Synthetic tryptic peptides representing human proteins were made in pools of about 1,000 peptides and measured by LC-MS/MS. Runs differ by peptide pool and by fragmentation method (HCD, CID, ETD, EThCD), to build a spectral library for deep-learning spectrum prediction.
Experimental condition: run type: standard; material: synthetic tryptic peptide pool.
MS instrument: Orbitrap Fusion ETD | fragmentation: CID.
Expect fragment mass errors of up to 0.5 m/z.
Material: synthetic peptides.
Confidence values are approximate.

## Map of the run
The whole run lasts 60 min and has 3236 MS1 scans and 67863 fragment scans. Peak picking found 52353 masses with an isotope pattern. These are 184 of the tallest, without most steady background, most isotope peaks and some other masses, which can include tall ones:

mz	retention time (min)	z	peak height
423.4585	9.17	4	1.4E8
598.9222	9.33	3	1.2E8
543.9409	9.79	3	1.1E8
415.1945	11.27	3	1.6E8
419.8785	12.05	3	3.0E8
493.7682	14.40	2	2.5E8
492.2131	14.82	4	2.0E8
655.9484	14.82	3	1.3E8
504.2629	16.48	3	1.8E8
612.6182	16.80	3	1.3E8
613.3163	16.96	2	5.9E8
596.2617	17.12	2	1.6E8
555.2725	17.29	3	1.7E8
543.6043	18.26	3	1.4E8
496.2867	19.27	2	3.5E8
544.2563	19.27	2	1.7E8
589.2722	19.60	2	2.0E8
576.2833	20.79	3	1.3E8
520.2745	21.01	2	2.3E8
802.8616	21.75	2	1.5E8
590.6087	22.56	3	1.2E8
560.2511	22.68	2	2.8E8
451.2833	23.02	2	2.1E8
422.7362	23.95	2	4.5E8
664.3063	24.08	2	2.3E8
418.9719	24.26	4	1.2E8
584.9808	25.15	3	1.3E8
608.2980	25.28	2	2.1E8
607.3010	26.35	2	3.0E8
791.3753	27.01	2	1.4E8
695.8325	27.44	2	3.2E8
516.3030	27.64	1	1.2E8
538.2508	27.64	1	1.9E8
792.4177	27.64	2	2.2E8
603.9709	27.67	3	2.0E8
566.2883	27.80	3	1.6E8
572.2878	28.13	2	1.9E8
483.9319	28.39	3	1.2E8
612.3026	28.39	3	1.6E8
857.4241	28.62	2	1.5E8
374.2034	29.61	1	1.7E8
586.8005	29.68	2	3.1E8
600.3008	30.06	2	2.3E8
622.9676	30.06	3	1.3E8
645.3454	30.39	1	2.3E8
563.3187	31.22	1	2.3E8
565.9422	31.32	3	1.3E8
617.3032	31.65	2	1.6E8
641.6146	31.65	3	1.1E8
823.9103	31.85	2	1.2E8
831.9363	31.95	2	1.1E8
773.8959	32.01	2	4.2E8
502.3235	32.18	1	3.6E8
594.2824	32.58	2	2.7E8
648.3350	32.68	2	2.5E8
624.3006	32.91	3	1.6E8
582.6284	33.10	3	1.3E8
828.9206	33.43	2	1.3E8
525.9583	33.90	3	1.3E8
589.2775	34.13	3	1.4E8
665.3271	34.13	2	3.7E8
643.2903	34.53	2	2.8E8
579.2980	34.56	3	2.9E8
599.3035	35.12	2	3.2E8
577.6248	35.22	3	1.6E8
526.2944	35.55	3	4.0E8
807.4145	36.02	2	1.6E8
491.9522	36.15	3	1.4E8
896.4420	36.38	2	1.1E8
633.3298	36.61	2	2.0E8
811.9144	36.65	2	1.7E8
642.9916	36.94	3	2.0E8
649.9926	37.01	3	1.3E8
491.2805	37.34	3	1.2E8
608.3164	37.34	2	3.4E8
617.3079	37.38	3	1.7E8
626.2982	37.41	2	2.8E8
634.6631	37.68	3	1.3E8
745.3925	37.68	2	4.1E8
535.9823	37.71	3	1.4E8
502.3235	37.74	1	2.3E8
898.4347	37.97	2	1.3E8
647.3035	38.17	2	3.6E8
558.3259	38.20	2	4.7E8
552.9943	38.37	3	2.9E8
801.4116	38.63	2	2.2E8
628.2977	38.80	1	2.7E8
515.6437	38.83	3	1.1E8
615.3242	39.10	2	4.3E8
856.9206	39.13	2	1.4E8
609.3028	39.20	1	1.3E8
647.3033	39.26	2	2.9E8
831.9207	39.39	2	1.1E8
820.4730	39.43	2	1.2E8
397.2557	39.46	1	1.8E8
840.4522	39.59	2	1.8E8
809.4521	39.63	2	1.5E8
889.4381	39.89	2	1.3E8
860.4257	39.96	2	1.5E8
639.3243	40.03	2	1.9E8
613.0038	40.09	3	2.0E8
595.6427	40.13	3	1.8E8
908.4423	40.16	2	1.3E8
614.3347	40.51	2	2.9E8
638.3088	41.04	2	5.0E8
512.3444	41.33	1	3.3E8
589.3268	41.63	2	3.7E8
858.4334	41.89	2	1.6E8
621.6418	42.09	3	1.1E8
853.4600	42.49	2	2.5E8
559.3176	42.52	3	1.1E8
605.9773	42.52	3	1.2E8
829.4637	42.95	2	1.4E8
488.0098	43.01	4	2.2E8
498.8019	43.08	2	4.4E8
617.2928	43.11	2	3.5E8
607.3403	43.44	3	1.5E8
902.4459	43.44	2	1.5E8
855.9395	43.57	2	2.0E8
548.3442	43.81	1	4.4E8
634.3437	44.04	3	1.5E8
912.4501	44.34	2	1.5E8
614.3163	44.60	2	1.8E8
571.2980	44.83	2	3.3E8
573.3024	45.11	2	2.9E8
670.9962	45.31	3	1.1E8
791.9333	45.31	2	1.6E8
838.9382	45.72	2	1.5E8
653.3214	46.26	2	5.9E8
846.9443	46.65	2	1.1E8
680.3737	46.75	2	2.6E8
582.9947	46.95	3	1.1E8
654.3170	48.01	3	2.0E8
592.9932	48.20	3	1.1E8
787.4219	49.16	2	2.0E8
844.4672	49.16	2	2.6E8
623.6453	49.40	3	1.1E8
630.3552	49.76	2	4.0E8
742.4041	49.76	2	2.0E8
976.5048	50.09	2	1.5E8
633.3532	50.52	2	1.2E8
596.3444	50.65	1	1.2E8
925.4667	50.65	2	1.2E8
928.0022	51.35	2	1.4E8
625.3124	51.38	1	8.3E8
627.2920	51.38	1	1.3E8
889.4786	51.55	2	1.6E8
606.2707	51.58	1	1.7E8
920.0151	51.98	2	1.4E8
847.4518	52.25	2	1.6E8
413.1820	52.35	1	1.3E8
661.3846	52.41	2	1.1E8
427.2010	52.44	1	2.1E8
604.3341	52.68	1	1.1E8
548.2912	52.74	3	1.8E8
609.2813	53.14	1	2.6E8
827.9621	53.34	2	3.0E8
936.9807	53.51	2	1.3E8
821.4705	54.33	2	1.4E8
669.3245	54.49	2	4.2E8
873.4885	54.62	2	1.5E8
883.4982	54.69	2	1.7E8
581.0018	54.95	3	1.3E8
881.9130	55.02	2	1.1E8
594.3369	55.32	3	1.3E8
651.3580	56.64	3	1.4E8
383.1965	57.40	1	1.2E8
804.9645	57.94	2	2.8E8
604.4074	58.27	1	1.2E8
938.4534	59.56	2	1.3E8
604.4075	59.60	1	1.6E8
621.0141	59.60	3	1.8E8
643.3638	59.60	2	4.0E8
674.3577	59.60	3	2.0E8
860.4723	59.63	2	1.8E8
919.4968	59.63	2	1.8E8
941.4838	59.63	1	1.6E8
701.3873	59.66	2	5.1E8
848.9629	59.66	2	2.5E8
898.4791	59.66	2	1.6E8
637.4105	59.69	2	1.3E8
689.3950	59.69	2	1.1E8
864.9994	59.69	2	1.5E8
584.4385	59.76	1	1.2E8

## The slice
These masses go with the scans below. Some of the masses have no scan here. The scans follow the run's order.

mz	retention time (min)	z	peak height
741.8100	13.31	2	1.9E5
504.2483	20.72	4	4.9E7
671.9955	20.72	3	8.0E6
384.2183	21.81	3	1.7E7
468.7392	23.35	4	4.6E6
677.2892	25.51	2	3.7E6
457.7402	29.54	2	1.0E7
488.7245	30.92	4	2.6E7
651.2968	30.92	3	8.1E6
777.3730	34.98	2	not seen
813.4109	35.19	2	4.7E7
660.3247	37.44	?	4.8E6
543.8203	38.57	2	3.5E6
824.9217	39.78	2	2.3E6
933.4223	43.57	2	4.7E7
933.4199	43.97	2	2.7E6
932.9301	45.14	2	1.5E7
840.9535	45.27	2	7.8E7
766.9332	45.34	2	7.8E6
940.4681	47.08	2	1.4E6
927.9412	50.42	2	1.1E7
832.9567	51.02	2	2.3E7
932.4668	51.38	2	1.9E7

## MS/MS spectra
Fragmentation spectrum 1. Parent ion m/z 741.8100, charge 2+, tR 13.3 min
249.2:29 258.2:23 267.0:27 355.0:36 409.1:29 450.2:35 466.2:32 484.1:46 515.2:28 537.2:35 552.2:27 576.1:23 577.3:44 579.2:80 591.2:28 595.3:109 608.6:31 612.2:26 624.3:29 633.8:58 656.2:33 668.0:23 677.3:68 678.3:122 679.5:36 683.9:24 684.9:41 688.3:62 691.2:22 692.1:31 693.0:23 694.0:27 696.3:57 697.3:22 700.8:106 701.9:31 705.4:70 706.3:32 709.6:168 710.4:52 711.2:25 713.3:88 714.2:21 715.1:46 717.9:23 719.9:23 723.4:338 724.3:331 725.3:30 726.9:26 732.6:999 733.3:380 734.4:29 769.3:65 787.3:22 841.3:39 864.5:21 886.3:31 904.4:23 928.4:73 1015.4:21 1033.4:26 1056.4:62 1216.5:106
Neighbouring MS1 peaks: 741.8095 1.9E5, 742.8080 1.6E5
Candidates, best first:
#1 EHC(+57.02)QSYVEM(+15.99)QR, secure, 99%
Assignments: 249.2 = b2-H2O; 267.0 = b2; 409.1 = b3-H2O; 450.2 = y3; 537.2 = b4-H2O; 579.2 = y4; 624.3 = b5-H2O; 678.3 = y5; 679.5 = y5+i; 732.6 = precursor-H2O^2; 787.3 = b6-H2O; 841.3 = y6; 886.3 = b7-H2O; 904.4 = b7; 928.4 = y7; 1015.4 = b8-H2O; 1033.4 = b8; 1056.4 = y8; 1216.5 = y9

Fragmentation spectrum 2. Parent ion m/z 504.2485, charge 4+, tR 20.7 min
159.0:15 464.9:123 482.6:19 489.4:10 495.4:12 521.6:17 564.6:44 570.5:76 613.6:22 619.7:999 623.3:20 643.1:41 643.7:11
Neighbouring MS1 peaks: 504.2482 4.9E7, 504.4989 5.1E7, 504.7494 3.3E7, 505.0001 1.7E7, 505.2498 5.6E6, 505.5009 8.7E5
Candidates, best first:
#1 SAFEQQHHHLLHC(+57.02)LEK, probable, 90%
Assignments: 570.5 = y13^3; 619.7 = y14^3; 643.1 = y15^3

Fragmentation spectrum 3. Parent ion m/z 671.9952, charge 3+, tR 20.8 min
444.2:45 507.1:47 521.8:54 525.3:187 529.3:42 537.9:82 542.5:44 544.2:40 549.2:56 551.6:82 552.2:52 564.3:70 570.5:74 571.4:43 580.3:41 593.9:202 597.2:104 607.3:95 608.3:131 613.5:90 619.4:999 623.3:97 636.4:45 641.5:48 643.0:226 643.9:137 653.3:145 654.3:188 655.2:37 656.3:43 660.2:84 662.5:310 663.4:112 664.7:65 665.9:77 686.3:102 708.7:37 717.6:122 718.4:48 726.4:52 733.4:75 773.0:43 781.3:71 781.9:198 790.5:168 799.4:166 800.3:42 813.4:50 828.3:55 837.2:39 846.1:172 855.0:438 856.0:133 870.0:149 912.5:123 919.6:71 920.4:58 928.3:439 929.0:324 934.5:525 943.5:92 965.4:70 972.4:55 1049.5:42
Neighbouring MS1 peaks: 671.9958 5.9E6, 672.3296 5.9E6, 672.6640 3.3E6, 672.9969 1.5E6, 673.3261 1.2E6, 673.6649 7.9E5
Candidates, best first:
#1 SAFEQQHHHLLHC(+57.02)LEK, secure, 99%
Assignments: 525.3 = y8^2; 549.2 = y4; 551.6 = b9^2; 593.9 = y9^2; 608.3 = b10^2; 619.4 = y14^3; 662.5 = y10^2; 686.3 = y5; 726.4 = y11^2; 733.4 = b12^2; 790.5 = y12^2; 799.4 = y6; 800.3 = y6+i; 813.4 = b13^2; 828.3 = b7; 846.1 = y13-H2O^2; 855.0 = y13^2; 870.0 = b14^2; 912.5 = y7; 928.3 = y14^2; 934.5 = b15^2; 965.4 = b8; 1049.5 = y8

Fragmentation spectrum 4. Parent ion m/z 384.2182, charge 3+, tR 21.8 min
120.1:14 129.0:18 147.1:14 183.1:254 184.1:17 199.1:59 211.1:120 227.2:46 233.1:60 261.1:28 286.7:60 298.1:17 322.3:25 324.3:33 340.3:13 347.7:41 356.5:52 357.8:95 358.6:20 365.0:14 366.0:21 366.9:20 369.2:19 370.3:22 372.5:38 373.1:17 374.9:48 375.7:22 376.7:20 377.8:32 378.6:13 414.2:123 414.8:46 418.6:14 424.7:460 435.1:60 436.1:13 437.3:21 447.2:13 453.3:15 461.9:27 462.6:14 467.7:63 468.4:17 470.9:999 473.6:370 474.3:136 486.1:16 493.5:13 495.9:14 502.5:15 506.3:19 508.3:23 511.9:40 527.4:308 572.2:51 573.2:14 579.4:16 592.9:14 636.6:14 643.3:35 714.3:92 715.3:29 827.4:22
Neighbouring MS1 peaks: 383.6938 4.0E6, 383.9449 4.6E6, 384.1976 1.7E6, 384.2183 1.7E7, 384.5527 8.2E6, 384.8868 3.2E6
Candidates, best first:
#1 PIILAAHC(+57.02)QK, secure, 99%
Assignments: 183.1 = a2; 211.1 = b2; 286.7 = y4^2; 322.3 = y5^2; 324.3 = b3; 357.8 = y6^2; 414.2 = y7^2; 435.1 = y3; 436.1 = y3+i; 437.3 = b4; 470.9 = y8^2; 508.3 = b5; 527.4 = y9^2; 572.2 = y4; 573.2 = y4+i; 643.3 = y5; 714.3 = y6; 715.3 = y6+i; 827.4 = y7

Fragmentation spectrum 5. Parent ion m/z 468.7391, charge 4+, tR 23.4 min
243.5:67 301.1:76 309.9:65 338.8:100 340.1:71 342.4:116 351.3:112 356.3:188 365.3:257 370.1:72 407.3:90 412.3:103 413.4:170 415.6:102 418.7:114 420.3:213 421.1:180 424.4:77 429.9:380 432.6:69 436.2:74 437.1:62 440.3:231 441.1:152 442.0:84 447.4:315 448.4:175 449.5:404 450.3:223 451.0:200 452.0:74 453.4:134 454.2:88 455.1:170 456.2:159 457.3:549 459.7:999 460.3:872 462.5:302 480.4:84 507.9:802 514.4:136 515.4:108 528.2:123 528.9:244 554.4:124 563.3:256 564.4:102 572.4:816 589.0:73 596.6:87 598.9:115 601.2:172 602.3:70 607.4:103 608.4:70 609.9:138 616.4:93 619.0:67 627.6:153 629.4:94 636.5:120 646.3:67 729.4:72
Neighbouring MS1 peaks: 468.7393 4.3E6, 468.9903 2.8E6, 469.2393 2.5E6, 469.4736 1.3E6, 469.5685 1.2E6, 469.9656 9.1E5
Candidates, best first:
#1 PRLFSQETSANISHER, secure, 99%
Assignments: 365.3 = b6^2; 429.9 = b7^2; 457.3 = y8^2; 480.4 = b8^2; 507.9 = y9^2; 514.4 = b4; 528.2 = y4; 572.4 = y10^2; 601.2 = b5; 602.3 = b5+i; 616.4 = b11^2; 636.5 = y11^2; 729.4 = b6

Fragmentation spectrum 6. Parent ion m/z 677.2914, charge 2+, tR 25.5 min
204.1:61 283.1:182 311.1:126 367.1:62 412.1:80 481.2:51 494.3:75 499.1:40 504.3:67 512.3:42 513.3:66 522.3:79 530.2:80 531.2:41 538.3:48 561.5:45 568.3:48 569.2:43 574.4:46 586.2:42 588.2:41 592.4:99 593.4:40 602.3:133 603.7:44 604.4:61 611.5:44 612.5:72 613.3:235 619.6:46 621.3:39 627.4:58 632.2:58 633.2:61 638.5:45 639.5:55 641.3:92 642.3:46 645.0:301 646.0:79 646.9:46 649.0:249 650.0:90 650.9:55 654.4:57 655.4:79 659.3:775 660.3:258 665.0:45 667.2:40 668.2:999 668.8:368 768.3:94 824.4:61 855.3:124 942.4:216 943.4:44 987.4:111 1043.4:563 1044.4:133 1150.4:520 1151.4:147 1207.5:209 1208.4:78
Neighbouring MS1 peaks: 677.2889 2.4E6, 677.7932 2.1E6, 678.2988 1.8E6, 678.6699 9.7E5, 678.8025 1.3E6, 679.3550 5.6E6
Candidates, best first:
#1 FYTSSTHYYGQ, secure, 99%
Assignments: 204.1 = y2; 283.1 = a2; 311.1 = b2; 367.1 = y3; 412.1 = b3; 481.2 = b4-H2O; 499.1 = b4; 522.3 = y9^2; 530.2 = y4; 568.3 = b5-H2O; 586.2 = b5; 603.7 = y10^2; 659.3 = a6; 667.2 = y5; 668.2 = precursor-H2O^2; 768.3 = y6; 824.4 = b7; 855.3 = y7; 942.4 = y8; 943.4 = y8+i; 987.4 = b8; 1043.4 = y9; 1044.4 = y9+i; 1150.4 = b9; 1151.4 = b9+i; 1207.5 = b10; 1208.4 = b10+i

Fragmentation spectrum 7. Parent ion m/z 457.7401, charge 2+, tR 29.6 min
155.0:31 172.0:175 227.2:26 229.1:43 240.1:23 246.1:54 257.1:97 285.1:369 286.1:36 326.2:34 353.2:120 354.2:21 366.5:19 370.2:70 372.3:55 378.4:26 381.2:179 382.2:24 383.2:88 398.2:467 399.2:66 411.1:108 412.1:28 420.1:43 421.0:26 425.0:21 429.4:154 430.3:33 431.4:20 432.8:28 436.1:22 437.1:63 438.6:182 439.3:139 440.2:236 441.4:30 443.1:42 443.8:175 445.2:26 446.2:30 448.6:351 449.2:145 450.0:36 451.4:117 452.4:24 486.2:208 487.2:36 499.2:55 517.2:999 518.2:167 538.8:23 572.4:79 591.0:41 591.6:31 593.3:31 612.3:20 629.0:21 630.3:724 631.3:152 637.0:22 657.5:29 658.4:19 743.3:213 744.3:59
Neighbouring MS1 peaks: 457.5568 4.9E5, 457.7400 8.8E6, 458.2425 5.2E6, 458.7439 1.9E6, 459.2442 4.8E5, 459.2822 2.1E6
Candidates, best first:
#1 GNILPHTY, secure, 99%
Assignments: 155.0 = b2-NH3; 172.0 = b2; 257.1 = a3; 285.1 = b3; 370.2 = a4; 381.2 = b4-NH3; 382.2 = b4-NH3+i; 398.2 = b4; 399.2 = b4+i; 420.1 = y3; 429.4 = y7^2; 448.6 = precursor-H2O^2; 499.2 = y4-H2O; 517.2 = y4; 518.2 = y4+i; 612.3 = y5-H2O; 630.3 = y5; 631.3 = y5+i; 743.3 = y6; 744.3 = y6+i

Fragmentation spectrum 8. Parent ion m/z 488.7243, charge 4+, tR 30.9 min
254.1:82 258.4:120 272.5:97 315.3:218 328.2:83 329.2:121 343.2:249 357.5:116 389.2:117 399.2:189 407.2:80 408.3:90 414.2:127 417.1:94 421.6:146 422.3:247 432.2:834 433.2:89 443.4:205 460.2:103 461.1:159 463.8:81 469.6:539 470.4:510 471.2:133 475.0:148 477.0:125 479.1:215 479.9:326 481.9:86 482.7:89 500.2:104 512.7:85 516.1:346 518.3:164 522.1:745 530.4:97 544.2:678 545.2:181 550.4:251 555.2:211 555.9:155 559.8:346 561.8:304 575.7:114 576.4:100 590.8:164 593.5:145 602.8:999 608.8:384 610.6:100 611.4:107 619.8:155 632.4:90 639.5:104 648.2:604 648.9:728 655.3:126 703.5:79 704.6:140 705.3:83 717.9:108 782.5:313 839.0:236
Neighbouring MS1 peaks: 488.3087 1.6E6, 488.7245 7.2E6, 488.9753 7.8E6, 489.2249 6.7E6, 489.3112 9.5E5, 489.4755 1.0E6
Candidates, best first:
#1 (-17.03)-QASHHIGEFC(+57.02)FHEIEK, secure, 99%
Assignments: 329.2 = b6^2; 389.2 = y3; 407.2 = b4; 422.3 = b8^2; 518.3 = y4; 522.1 = b13^3; 544.2 = b5; 545.2 = b5+i; 555.2 = y8^2; 559.8 = b14^3; 561.8 = y13^3; 575.7 = b10^2; 602.8 = b15^3; 619.8 = y9^2; 648.2 = y10^2; 655.3 = y5; 717.9 = b12^2; 782.5 = b13^2; 839.0 = b14^2

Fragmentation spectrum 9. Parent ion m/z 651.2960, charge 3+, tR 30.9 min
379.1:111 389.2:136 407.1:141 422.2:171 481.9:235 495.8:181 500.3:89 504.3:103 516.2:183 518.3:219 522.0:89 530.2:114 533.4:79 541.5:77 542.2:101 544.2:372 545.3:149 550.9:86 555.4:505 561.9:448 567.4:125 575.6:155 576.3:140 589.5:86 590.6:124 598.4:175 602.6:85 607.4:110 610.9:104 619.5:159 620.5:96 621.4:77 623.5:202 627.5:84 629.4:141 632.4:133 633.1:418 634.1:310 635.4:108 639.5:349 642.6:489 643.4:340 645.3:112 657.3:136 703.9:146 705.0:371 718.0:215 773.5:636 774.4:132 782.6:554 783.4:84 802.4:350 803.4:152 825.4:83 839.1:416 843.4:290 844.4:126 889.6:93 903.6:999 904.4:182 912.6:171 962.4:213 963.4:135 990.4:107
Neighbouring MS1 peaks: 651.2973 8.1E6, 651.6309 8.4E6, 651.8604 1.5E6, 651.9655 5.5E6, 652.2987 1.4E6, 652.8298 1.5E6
Same neutral mass as scan 8, in a different charge state and at about the same time. Shared peaks include that scan's b8^2, b10^2, b12^2, b13^2, b14^2, y4, y8^2 and y13^3.
Candidates, best first:
#1 (-17.03)-QASHHIGEFC(+57.02)FHEIEK, secure, 99%
Assignments: 389.2 = y3 or b4-H2O; 407.1 = b4; 422.2 = b8^2; 481.9 = y7^2; 495.8 = b9^2; 500.3 = y4-H2O; 518.3 = y4; 544.2 = b5; 545.3 = b5+i; 555.4 = y8^2; 561.9 = y13^3; 575.6 = b10^2; 645.3 = precursor-H2O^3; 657.3 = b6; 705.0 = y11^2; 718.0 = b12^2; 773.5 = y12^2; 782.6 = b13^2; 802.4 = y6; 803.4 = y6+i; 839.1 = b14^2; 843.4 = b8; 844.4 = b8+i; 903.6 = b15^2; 962.4 = y7; 963.4 = y7+i; 990.4 = b9

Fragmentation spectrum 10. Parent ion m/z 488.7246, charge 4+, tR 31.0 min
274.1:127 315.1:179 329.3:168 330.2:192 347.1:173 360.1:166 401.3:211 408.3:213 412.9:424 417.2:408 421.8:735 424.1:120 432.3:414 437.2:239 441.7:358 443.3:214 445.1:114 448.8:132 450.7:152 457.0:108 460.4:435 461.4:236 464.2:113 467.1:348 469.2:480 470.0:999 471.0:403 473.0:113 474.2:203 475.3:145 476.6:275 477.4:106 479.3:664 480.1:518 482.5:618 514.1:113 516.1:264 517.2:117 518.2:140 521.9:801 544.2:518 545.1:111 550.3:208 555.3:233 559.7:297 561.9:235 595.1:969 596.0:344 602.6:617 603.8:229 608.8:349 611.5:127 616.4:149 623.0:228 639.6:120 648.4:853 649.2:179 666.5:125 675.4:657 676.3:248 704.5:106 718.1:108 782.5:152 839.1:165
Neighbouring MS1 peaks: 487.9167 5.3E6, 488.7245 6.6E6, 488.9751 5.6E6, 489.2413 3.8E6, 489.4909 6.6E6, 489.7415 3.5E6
Same precursor as scan 8 and at about the same time. Recurring here: that scan's b5, b6^2, b12^2, b13^2, b14^2, y4, y8^2 and y10^2.
Candidates, best first:
#1 (-17.03)-QASHHIGEFC(+57.02)FHEIEK, secure, 99%
Assignments: 329.3 = b6^2; 518.2 = y4; 544.2 = b5; 545.1 = b5+i; 555.3 = y8^2; 648.4 = y10^2; 718.1 = b12^2; 782.5 = b13^2; 839.1 = b14^2

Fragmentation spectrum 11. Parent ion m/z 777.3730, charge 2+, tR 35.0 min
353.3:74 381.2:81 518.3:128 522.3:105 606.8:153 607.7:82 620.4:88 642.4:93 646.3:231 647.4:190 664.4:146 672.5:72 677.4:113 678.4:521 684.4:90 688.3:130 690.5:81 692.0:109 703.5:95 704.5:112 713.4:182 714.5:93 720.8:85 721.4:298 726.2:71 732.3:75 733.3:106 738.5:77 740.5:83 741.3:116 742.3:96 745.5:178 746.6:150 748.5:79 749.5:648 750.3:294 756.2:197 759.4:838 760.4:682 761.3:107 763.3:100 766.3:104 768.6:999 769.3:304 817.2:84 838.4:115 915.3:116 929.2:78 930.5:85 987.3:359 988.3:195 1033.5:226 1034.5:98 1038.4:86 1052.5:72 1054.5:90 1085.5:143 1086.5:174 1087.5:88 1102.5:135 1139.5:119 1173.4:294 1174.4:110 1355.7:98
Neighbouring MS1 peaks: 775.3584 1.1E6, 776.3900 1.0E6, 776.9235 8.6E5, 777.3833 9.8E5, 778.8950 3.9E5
Candidates, best first:
#1 LPAVSVGLEEC(+57.02)NHE, probable, 90%
Assignments: 353.3 = a4; 381.2 = b4; 672.5 = y12^2; 688.3 = y5; 720.8 = y13^2; 768.6 = precursor-H2O^2; 817.2 = y6; 930.5 = y7; 987.3 = y8; 988.3 = y8+i; 1086.5 = y9; 1087.5 = y9+i; 1173.4 = y10; 1174.4 = y10+i

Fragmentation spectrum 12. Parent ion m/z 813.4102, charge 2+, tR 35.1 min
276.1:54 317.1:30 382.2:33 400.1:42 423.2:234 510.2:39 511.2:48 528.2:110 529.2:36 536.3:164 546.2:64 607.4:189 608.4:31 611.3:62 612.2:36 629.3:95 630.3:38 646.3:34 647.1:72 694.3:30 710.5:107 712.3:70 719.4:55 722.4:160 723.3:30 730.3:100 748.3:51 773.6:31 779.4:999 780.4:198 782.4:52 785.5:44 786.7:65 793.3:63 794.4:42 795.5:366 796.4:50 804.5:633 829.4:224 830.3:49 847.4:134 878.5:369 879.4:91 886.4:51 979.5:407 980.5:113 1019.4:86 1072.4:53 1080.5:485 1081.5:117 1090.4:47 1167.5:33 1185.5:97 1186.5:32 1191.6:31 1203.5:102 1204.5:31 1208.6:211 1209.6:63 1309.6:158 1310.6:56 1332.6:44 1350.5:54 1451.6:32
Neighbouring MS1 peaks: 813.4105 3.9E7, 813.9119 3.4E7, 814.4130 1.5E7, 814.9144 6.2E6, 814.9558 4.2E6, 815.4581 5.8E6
Candidates, best first:
#1 TSGATQTTVGDALFTR, secure, 99%
Assignments: 276.1 = y2; 317.1 = b4; 400.1 = b5-H2O; 423.2 = y3; 528.2 = b6-H2O; 536.3 = y4; 546.2 = b6; 607.4 = y5; 608.4 = y5+i; 629.3 = b7-H2O; 647.1 = b7; 710.5 = y14-H2O^2; 719.4 = y14^2; 722.4 = y6; 723.3 = y6+i; 730.3 = b8-H2O; 748.3 = b8; 779.4 = y7; 780.4 = y7+i; 804.5 = precursor-H2O^2; 829.4 = b9-H2O; 847.4 = b9; 878.5 = y8; 879.4 = y8+i; 886.4 = b10-H2O; 979.5 = y9; 980.5 = y9+i; 1019.4 = b11; 1072.4 = b12-H2O; 1080.5 = y10; 1081.5 = y10+i; 1090.4 = b12; 1185.5 = b13-H2O; 1191.6 = y11-NH3; 1203.5 = b13; 1204.5 = b13+i; 1208.6 = y11; 1209.6 = y11+i; 1309.6 = y12; 1310.6 = y12+i; 1332.6 = b14-H2O; 1350.5 = b14; 1451.6 = b15

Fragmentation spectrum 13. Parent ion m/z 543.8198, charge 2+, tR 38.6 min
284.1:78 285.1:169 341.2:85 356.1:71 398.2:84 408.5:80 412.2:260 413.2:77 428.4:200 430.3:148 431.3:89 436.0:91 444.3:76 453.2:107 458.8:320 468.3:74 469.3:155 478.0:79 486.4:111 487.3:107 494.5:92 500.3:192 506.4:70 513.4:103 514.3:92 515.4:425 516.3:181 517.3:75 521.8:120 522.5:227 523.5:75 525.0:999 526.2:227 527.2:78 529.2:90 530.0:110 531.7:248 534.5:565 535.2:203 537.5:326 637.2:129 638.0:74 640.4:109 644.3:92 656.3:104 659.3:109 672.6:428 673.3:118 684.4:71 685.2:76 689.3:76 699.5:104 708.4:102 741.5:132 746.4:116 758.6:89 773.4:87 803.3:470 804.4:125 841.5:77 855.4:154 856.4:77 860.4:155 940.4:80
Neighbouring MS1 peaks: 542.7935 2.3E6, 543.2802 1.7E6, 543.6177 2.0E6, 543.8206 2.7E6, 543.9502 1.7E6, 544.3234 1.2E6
Candidates, best first:
#1 LGLGGC(+57.02)GLIVK, secure, 99%
Assignments: 284.1 = b3; 341.2 = b4; 398.2 = b5; 458.8 = y9^2; 529.2 = y5; 534.5 = precursor-H2O^2; 689.3 = y6; 746.4 = y7; 803.3 = y8; 804.4 = y8+i; 841.5 = b9; 940.4 = b10

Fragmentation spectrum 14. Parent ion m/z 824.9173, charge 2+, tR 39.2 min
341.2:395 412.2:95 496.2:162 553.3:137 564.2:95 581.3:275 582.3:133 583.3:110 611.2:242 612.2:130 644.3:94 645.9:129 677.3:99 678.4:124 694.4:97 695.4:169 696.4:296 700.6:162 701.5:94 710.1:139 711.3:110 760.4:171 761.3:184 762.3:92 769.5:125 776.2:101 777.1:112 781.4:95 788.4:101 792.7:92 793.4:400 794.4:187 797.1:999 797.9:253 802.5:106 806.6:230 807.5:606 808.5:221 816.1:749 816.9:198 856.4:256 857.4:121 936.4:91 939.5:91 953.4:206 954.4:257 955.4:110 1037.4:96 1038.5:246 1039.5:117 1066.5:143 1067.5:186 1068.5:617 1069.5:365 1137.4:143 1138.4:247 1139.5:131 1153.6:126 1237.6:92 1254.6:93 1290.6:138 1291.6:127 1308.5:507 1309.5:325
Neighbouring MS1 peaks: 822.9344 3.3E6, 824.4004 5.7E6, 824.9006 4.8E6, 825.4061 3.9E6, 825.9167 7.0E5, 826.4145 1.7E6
Candidates, best first:
#1 PPETGVPDLC(+57.02)LEPPK, probable, 90%
Assignments: 341.2 = y3; 553.3 = a6; 581.3 = b6; 582.3 = b6+i; 583.3 = y5; 678.4 = b7; 793.4 = b8; 794.4 = b8+i; 816.1 = precursor-H2O^2; 856.4 = y7; 857.4 = y7+i; 953.4 = y8-H2O; 1038.5 = a10; 1066.5 = b10; 1068.5 = y9; 1069.5 = y9+i; 1290.6 = b12-H2O; 1291.6 = b12-H2O+i; 1308.5 = b12; 1309.5 = b12+i

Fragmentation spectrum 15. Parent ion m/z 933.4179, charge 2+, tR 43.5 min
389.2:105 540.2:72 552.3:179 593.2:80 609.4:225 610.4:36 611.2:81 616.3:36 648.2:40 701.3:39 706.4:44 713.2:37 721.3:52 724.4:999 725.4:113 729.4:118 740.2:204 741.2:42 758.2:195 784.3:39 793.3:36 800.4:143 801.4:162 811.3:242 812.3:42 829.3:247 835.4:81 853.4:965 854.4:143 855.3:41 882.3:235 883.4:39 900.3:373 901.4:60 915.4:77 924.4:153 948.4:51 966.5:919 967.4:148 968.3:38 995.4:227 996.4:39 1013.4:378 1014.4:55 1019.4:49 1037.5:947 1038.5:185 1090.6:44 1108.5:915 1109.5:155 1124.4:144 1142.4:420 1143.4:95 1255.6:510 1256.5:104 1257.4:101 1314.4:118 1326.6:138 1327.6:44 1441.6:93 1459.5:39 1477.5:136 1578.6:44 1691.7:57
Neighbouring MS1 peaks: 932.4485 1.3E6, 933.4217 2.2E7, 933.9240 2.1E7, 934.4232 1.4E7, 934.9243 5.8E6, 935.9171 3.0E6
Candidates, best first:
#1 YTC(+57.02)DAFAALEN(+0.98)GYTLR, probable, 85%
Assignments: 389.2 = y3; 540.2 = b4; 552.3 = y4; 593.2 = b5-H2O; 609.4 = y5; 610.4 = y5+i; 611.2 = b5; 706.4 = y6-H2O; 721.3 = y13^2; 724.4 = y6; 725.4 = y6+i; 740.2 = b6-H2O; 758.2 = b6; 801.4 = y14^2 or a7; 811.3 = b7-H2O; 829.3 = b7; 835.4 = y7-H2O; 853.4 = y7; 854.4 = y7+i; 882.3 = b8-H2O; 883.4 = b8-H2O+i; 900.3 = b8; 901.4 = b8+i; 924.4 = precursor-H2O^2; 948.4 = y8-H2O; 966.5 = y8; 967.4 = y8+i; 995.4 = b9-H2O; 1013.4 = b9; 1014.4 = b9+i; 1019.4 = y9-H2O; 1037.5 = y9; 1038.5 = y9+i; 1090.6 = y10-H2O; 1108.5 = y10; 1109.5 = y10+i; 1124.4 = b10-H2O; 1142.4 = b10; 1143.4 = b10+i; 1255.6 = y11; 1256.5 = y11+i; 1314.4 = b12; 1326.6 = y12; 1327.6 = y12+i; 1441.6 = y13; 1459.5 = b13-H2O; 1477.5 = b13; 1578.6 = b14; 1691.7 = b15

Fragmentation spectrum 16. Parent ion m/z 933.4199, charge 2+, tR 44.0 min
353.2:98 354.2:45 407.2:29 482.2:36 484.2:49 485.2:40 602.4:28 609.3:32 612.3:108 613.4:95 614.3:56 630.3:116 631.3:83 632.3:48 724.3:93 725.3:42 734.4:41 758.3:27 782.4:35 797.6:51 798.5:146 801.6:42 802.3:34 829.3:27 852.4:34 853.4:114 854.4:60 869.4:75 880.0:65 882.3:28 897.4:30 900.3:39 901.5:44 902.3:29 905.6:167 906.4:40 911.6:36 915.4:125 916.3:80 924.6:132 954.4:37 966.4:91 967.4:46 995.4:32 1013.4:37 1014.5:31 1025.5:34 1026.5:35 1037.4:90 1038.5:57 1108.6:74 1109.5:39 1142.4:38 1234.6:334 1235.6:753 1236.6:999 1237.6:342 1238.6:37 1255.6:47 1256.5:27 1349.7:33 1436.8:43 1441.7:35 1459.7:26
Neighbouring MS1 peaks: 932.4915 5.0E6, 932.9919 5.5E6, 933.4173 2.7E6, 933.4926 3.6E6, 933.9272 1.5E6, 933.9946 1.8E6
Same precursor as scan 15 and at about the same time. Shared peaks include that scan's y5, y6, y7, y8, y9, y10, y11 and y13.
Candidates, best first:
#1 YTC(+57.02)DAFAALEN(+0.98)GYTLR, probable, 90%
Assignments: 407.2 = b3-H2O; 609.3 = y5; 724.3 = y6; 725.3 = y6+i; 758.3 = b6; 829.3 = b7; 853.4 = y7; 854.4 = y7+i; 882.3 = b8-H2O; 900.3 = b8; 924.6 = precursor-H2O^2; 966.4 = y8; 967.4 = y8+i; 995.4 = b9-H2O; 1013.4 = b9; 1037.4 = y9; 1038.5 = y9+i; 1108.6 = y10; 1109.5 = y10+i; 1142.4 = b10; 1255.6 = y11; 1256.5 = y11+i; 1441.7 = y13; 1459.7 = b13-H2O

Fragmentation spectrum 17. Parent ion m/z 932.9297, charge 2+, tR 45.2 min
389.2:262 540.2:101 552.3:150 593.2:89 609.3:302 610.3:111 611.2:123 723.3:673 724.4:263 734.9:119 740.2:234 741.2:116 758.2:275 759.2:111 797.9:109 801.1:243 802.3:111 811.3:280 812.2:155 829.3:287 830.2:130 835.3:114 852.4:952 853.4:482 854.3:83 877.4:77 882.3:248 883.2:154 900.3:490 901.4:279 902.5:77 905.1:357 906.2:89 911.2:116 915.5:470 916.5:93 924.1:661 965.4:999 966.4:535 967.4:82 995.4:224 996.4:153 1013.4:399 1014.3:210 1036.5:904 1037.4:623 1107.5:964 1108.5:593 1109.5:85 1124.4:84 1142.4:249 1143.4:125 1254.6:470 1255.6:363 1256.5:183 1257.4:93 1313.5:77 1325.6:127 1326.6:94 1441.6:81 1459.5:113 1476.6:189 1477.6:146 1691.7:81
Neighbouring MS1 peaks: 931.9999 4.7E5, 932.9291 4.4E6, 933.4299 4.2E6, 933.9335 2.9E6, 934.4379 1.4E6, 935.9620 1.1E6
Compared with scan 15, the neutral mass is about 0.98 Da lighter. Shared peaks include that scan's b6, b7, b8, b9, b10, y3, y4 and y5.
Candidates, best first:
#1 YTC(+57.02)DAFAALENGYTLR, secure, 99%
Assignments: 389.2 = y3; 540.2 = b4; 552.3 = y4; 593.2 = b5-H2O; 609.3 = y5; 610.3 = y5+i; 611.2 = b5; 723.3 = y6; 724.4 = y6+i; 740.2 = b6-H2O; 741.2 = b6-H2O+i; 758.2 = b6; 759.2 = b6+i; 801.1 = y14^2; 811.3 = b7-H2O; 812.2 = b7-H2O+i; 829.3 = b7; 830.2 = b7+i; 835.3 = y7-NH3; 852.4 = y7; 853.4 = y7+i; 882.3 = b8-H2O; 883.2 = b8-H2O+i; 900.3 = b8; 901.4 = b8+i; 924.1 = precursor-H2O^2; 965.4 = y8; 966.4 = y8+i; 995.4 = b9-H2O; 996.4 = b9-H2O+i; 1013.4 = b9; 1014.3 = b9+i; 1036.5 = y9; 1037.4 = y9+i; 1107.5 = y10; 1108.5 = y10+i; 1124.4 = b10-H2O; 1142.4 = b10; 1143.4 = b10+i; 1254.6 = y11; 1255.6 = y11+i; 1256.5 = b11; 1257.4 = b11+i; 1313.5 = b12; 1325.6 = y12; 1326.6 = y12+i; 1459.5 = b13-NH3; 1476.6 = b13; 1477.6 = b13+i

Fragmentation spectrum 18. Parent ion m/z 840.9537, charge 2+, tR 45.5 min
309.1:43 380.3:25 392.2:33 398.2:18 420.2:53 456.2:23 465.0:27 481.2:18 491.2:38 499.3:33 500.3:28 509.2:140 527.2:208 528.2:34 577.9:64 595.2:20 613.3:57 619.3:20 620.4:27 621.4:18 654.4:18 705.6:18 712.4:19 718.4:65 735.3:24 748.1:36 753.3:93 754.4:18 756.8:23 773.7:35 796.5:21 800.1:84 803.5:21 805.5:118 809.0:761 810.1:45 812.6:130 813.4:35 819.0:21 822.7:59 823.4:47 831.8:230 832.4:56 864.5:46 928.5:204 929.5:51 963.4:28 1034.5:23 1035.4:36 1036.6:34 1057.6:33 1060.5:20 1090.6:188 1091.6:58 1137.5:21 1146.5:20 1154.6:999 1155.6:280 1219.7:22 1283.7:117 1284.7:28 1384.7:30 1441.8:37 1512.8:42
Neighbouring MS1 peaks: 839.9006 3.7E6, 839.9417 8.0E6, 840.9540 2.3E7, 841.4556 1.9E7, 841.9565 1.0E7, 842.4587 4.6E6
Candidates, best first:
#1 APAGTEPEPIAM(+15.99)LVLR, secure, 99%
Assignments: 380.3 = b5-H2O; 398.2 = b5; 499.3 = a6; 509.2 = b6-H2O; 527.2 = b6; 528.2 = b6+i; 577.9 = y10^2; 718.4 = y6; 735.3 = b8-H2O; 753.3 = b8; 754.4 = b8+i; 805.5 = y15^2; 831.8 = precursor-H2O^2; 928.5 = y8; 929.5 = y8+i; 963.4 = b10; 1034.5 = b11; 1057.6 = y9; 1154.6 = y10; 1155.6 = y10+i; 1283.7 = y11; 1284.7 = y11+i; 1384.7 = y12; 1441.8 = y13; 1512.8 = y14

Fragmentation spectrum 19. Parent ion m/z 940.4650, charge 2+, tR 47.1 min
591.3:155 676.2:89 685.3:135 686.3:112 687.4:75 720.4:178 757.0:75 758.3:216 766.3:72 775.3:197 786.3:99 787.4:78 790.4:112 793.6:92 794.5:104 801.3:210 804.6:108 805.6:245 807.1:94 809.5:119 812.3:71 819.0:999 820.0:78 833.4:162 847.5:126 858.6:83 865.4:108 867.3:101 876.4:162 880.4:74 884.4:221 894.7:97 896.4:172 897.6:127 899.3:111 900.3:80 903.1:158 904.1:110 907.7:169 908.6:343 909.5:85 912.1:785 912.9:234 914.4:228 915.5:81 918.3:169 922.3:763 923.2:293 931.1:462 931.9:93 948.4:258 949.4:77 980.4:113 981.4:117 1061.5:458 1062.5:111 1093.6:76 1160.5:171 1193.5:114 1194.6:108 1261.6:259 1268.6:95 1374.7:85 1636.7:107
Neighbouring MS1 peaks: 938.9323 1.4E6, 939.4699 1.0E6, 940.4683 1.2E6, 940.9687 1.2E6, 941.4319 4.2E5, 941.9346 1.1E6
Candidates, best first:
#1 TQM(+15.99)ELTVIDLESEISR, probable, 90%
Assignments: 591.3 = y5; 720.4 = y6 or b6; 801.3 = b7-H2O; 833.4 = y7; 914.4 = b8-H2O; 915.5 = b8-H2O+i; 931.1 = precursor-H2O^2; 948.4 = y8; 949.4 = y8+i; 1061.5 = y9; 1062.5 = y9+i; 1160.5 = y10 or b10; 1261.6 = y11; 1374.7 = y12

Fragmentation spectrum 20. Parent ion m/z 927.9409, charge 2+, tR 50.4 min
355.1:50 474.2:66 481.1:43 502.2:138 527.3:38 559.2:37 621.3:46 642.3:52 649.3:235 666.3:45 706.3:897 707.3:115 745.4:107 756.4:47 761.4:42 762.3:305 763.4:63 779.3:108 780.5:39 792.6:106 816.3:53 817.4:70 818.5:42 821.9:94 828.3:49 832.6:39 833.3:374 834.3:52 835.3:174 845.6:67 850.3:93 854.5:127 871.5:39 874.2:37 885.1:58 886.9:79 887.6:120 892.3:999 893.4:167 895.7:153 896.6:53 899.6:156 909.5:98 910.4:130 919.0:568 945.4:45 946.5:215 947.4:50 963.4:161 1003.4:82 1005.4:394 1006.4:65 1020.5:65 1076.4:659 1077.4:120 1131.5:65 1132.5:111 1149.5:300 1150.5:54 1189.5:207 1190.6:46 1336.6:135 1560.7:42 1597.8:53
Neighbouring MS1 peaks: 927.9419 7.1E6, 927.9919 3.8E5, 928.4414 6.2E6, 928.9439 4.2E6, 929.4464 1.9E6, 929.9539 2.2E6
Candidates, best first:
#1 QENFFIALGEPKWM(+15.99)E, secure, 99%
Assignments: 355.1 = b3-NH3; 481.1 = y3; 502.2 = b4-NH3; 649.3 = b5-NH3; 666.3 = b5; 706.3 = y5; 707.3 = y5+i; 761.4 = b6-H2O; 762.3 = b6-NH3; 763.4 = b6-NH3+i; 779.3 = b6; 780.5 = b6+i; 817.4 = y6-H2O; 818.5 = y6-H2O+i; 833.3 = b7-NH3; 834.3 = b7-NH3+i; 835.3 = y6; 850.3 = b7; 854.5 = b14^2; 874.2 = y7-H2O; 892.3 = y7; 893.4 = y7+i; 919.0 = precursor-H2O^2; 945.4 = b8-H2O; 946.5 = b8-NH3; 947.4 = b8-NH3+i; 963.4 = b8; 1003.4 = b9-NH3; 1005.4 = y8; 1006.4 = y8+i; 1020.5 = b9; 1076.4 = y9; 1077.4 = y9+i; 1131.5 = b10-H2O; 1132.5 = b10-NH3; 1149.5 = b10; 1150.5 = b10+i; 1189.5 = y10; 1190.6 = y10+i; 1336.6 = y11; 1560.7 = b13; 1597.8 = y13

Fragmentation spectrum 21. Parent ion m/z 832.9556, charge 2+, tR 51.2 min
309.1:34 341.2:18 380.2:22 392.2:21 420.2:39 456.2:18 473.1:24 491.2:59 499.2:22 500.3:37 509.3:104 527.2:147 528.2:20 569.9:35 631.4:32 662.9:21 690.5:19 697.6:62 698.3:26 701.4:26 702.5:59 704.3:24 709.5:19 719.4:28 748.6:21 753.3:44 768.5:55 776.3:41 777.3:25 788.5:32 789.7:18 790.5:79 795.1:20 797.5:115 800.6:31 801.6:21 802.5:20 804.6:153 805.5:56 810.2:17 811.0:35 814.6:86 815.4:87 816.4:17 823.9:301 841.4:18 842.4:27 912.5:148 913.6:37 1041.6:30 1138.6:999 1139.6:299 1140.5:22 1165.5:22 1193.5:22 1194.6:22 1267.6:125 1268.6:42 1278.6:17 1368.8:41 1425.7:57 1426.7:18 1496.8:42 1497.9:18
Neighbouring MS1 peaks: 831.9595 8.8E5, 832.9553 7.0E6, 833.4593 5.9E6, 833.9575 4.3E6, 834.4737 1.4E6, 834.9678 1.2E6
Compared with scan 18, the neutral mass is about 16.00 Da lighter. Recurring here: that scan's b6 and b8. Moved by the same mass, divided by the ion's charge: that scan's y6 to 702.5, y8 to 912.5, y9 to 1041.6, y10 to 1138.6, y10^2 to 569.9.
Candidates, best first:
#1 APAGTEPEPIAMLVLR, secure, 99%
Assignments: 380.2 = b5-H2O; 499.2 = a6; 500.3 = y4; 509.3 = b6-H2O; 527.2 = b6; 528.2 = b6+i; 569.9 = y10^2; 631.4 = y5; 702.5 = y6; 753.3 = b8; 797.5 = y7-H2O or y15^2; 815.4 = y7; 816.4 = y7+i; 823.9 = precursor-H2O^2; 912.5 = y8; 913.6 = y8+i; 1041.6 = y9; 1138.6 = y10; 1139.6 = y10+i; 1165.5 = b12; 1267.6 = y11; 1268.6 = y11+i; 1278.6 = b13; 1368.8 = y12; 1425.7 = y13; 1426.7 = y13+i; 1496.8 = y14; 1497.9 = y14+i

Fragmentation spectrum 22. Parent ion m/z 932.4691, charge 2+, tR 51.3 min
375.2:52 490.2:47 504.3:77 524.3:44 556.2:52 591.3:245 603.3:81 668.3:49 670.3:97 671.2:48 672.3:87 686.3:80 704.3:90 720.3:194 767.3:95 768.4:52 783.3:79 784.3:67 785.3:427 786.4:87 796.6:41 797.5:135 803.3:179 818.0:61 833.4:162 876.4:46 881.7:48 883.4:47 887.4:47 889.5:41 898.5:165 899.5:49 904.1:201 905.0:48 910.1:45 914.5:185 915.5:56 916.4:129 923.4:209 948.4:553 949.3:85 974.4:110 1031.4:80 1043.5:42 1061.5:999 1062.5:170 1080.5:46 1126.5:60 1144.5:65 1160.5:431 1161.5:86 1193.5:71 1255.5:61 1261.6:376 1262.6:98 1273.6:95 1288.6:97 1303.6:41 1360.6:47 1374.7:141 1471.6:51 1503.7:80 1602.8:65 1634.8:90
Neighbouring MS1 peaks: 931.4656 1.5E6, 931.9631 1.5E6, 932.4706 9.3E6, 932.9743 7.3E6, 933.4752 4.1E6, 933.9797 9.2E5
Relative to scan 19, this peptide measures about 15.99 Da lighter. Recurring here: scan 19's y5, y7, y8, y9, y11 and y12.
Candidates, best first:
#1 TQMELTVIDLESEISR, secure, 99%
Assignments: 375.2 = y3; 490.2 = b4; 504.3 = y4; 591.3 = y5; 603.3 = b5; 686.3 = b6-H2O; 704.3 = b6; 720.3 = y6; 785.3 = b7-H2O; 803.3 = b7; 818.0 = y14^2; 833.4 = y7; 898.5 = b8-H2O; 916.4 = b8; 923.4 = precursor-H2O^2; 948.4 = y8; 949.3 = y8+i; 1031.4 = b9; 1043.5 = y9-H2O; 1061.5 = y9; 1062.5 = y9+i; 1126.5 = b10-H2O; 1144.5 = b10; 1160.5 = y10; 1161.5 = y10+i; 1255.5 = b11-H2O; 1261.6 = y11; 1262.6 = y11+i; 1273.6 = b11; 1360.6 = b12; 1374.7 = y12; 1471.6 = b13-H2O; 1503.7 = y13; 1602.8 = b14; 1634.8 = y14

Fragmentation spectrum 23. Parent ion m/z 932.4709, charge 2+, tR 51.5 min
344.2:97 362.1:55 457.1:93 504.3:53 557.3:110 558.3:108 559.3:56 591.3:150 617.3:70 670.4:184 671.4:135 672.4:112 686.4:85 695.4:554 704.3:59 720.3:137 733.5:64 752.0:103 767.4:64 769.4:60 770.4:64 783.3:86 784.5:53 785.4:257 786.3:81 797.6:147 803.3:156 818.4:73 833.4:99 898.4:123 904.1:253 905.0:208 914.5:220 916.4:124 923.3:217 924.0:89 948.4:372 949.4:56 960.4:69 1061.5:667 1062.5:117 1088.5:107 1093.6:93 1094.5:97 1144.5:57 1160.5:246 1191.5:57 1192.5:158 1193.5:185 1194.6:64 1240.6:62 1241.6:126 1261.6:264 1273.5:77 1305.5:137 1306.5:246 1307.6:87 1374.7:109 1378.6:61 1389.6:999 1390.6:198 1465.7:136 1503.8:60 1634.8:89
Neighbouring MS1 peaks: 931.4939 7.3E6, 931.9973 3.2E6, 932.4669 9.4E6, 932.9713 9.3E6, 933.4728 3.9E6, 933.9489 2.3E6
The same precursor as scan 22 and at about the same time. Recurring here: scan 22's y8, y9, y10, y11, y12, y13, y14 and y14^2.
Candidates, best first:
#1 TQMELTVIDLESEISR, secure, 99%
Assignments: 344.2 = b3-NH3; 504.3 = y4; 591.3 = y5; 686.4 = b6-H2O; 704.3 = b6; 720.3 = y6; 785.4 = b7-H2O; 803.3 = b7; 818.4 = y14^2; 833.4 = y7; 898.4 = b8-H2O; 916.4 = b8; 923.3 = precursor-H2O^2; 948.4 = y8; 949.4 = y8+i; 1061.5 = y9; 1062.5 = y9+i; 1144.5 = b10; 1160.5 = y10; 1261.6 = y11; 1273.5 = b11; 1374.7 = y12; 1503.8 = y13; 1634.8 = y14

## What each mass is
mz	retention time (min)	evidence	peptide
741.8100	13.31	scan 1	EHC(+57.02)QSYVEM(+15.99)QR
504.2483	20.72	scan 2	SAFEQQHHHLLHC(+57.02)LEK
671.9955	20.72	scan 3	SAFEQQHHHLLHC(+57.02)LEK
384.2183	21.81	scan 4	PIILAAHC(+57.02)QK
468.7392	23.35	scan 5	PRLFSQETSANISHER
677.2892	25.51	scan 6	FYTSSTHYYGQ
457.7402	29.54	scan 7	GNILPHTY
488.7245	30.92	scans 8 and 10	(-17.03)-QASHHIGEFC(+57.02)FHEIEK
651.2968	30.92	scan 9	(-17.03)-QASHHIGEFC(+57.02)FHEIEK
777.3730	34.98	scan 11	LPAVSVGLEEC(+57.02)NHE
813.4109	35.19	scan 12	TSGATQTTVGDALFTR
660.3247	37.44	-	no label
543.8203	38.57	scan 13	LGLGGC(+57.02)GLIVK
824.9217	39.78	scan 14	PPETGVPDLC(+57.02)LEPPK
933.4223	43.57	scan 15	YTC(+57.02)DAFAALEN(+0.98)GYTLR
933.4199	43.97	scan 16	YTC(+57.02)DAFAALEN(+0.98)GYTLR
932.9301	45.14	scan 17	YTC(+57.02)DAFAALENGYTLR
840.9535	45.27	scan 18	APAGTEPEPIAM(+15.99)LVLR
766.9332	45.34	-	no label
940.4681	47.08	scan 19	TQM(+15.99)ELTVIDLESEISR
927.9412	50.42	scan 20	QENFFIALGEPKWM(+15.99)E
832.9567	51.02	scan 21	APAGTEPEPIAMLVLR
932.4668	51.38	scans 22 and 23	TQMELTVIDLESEISR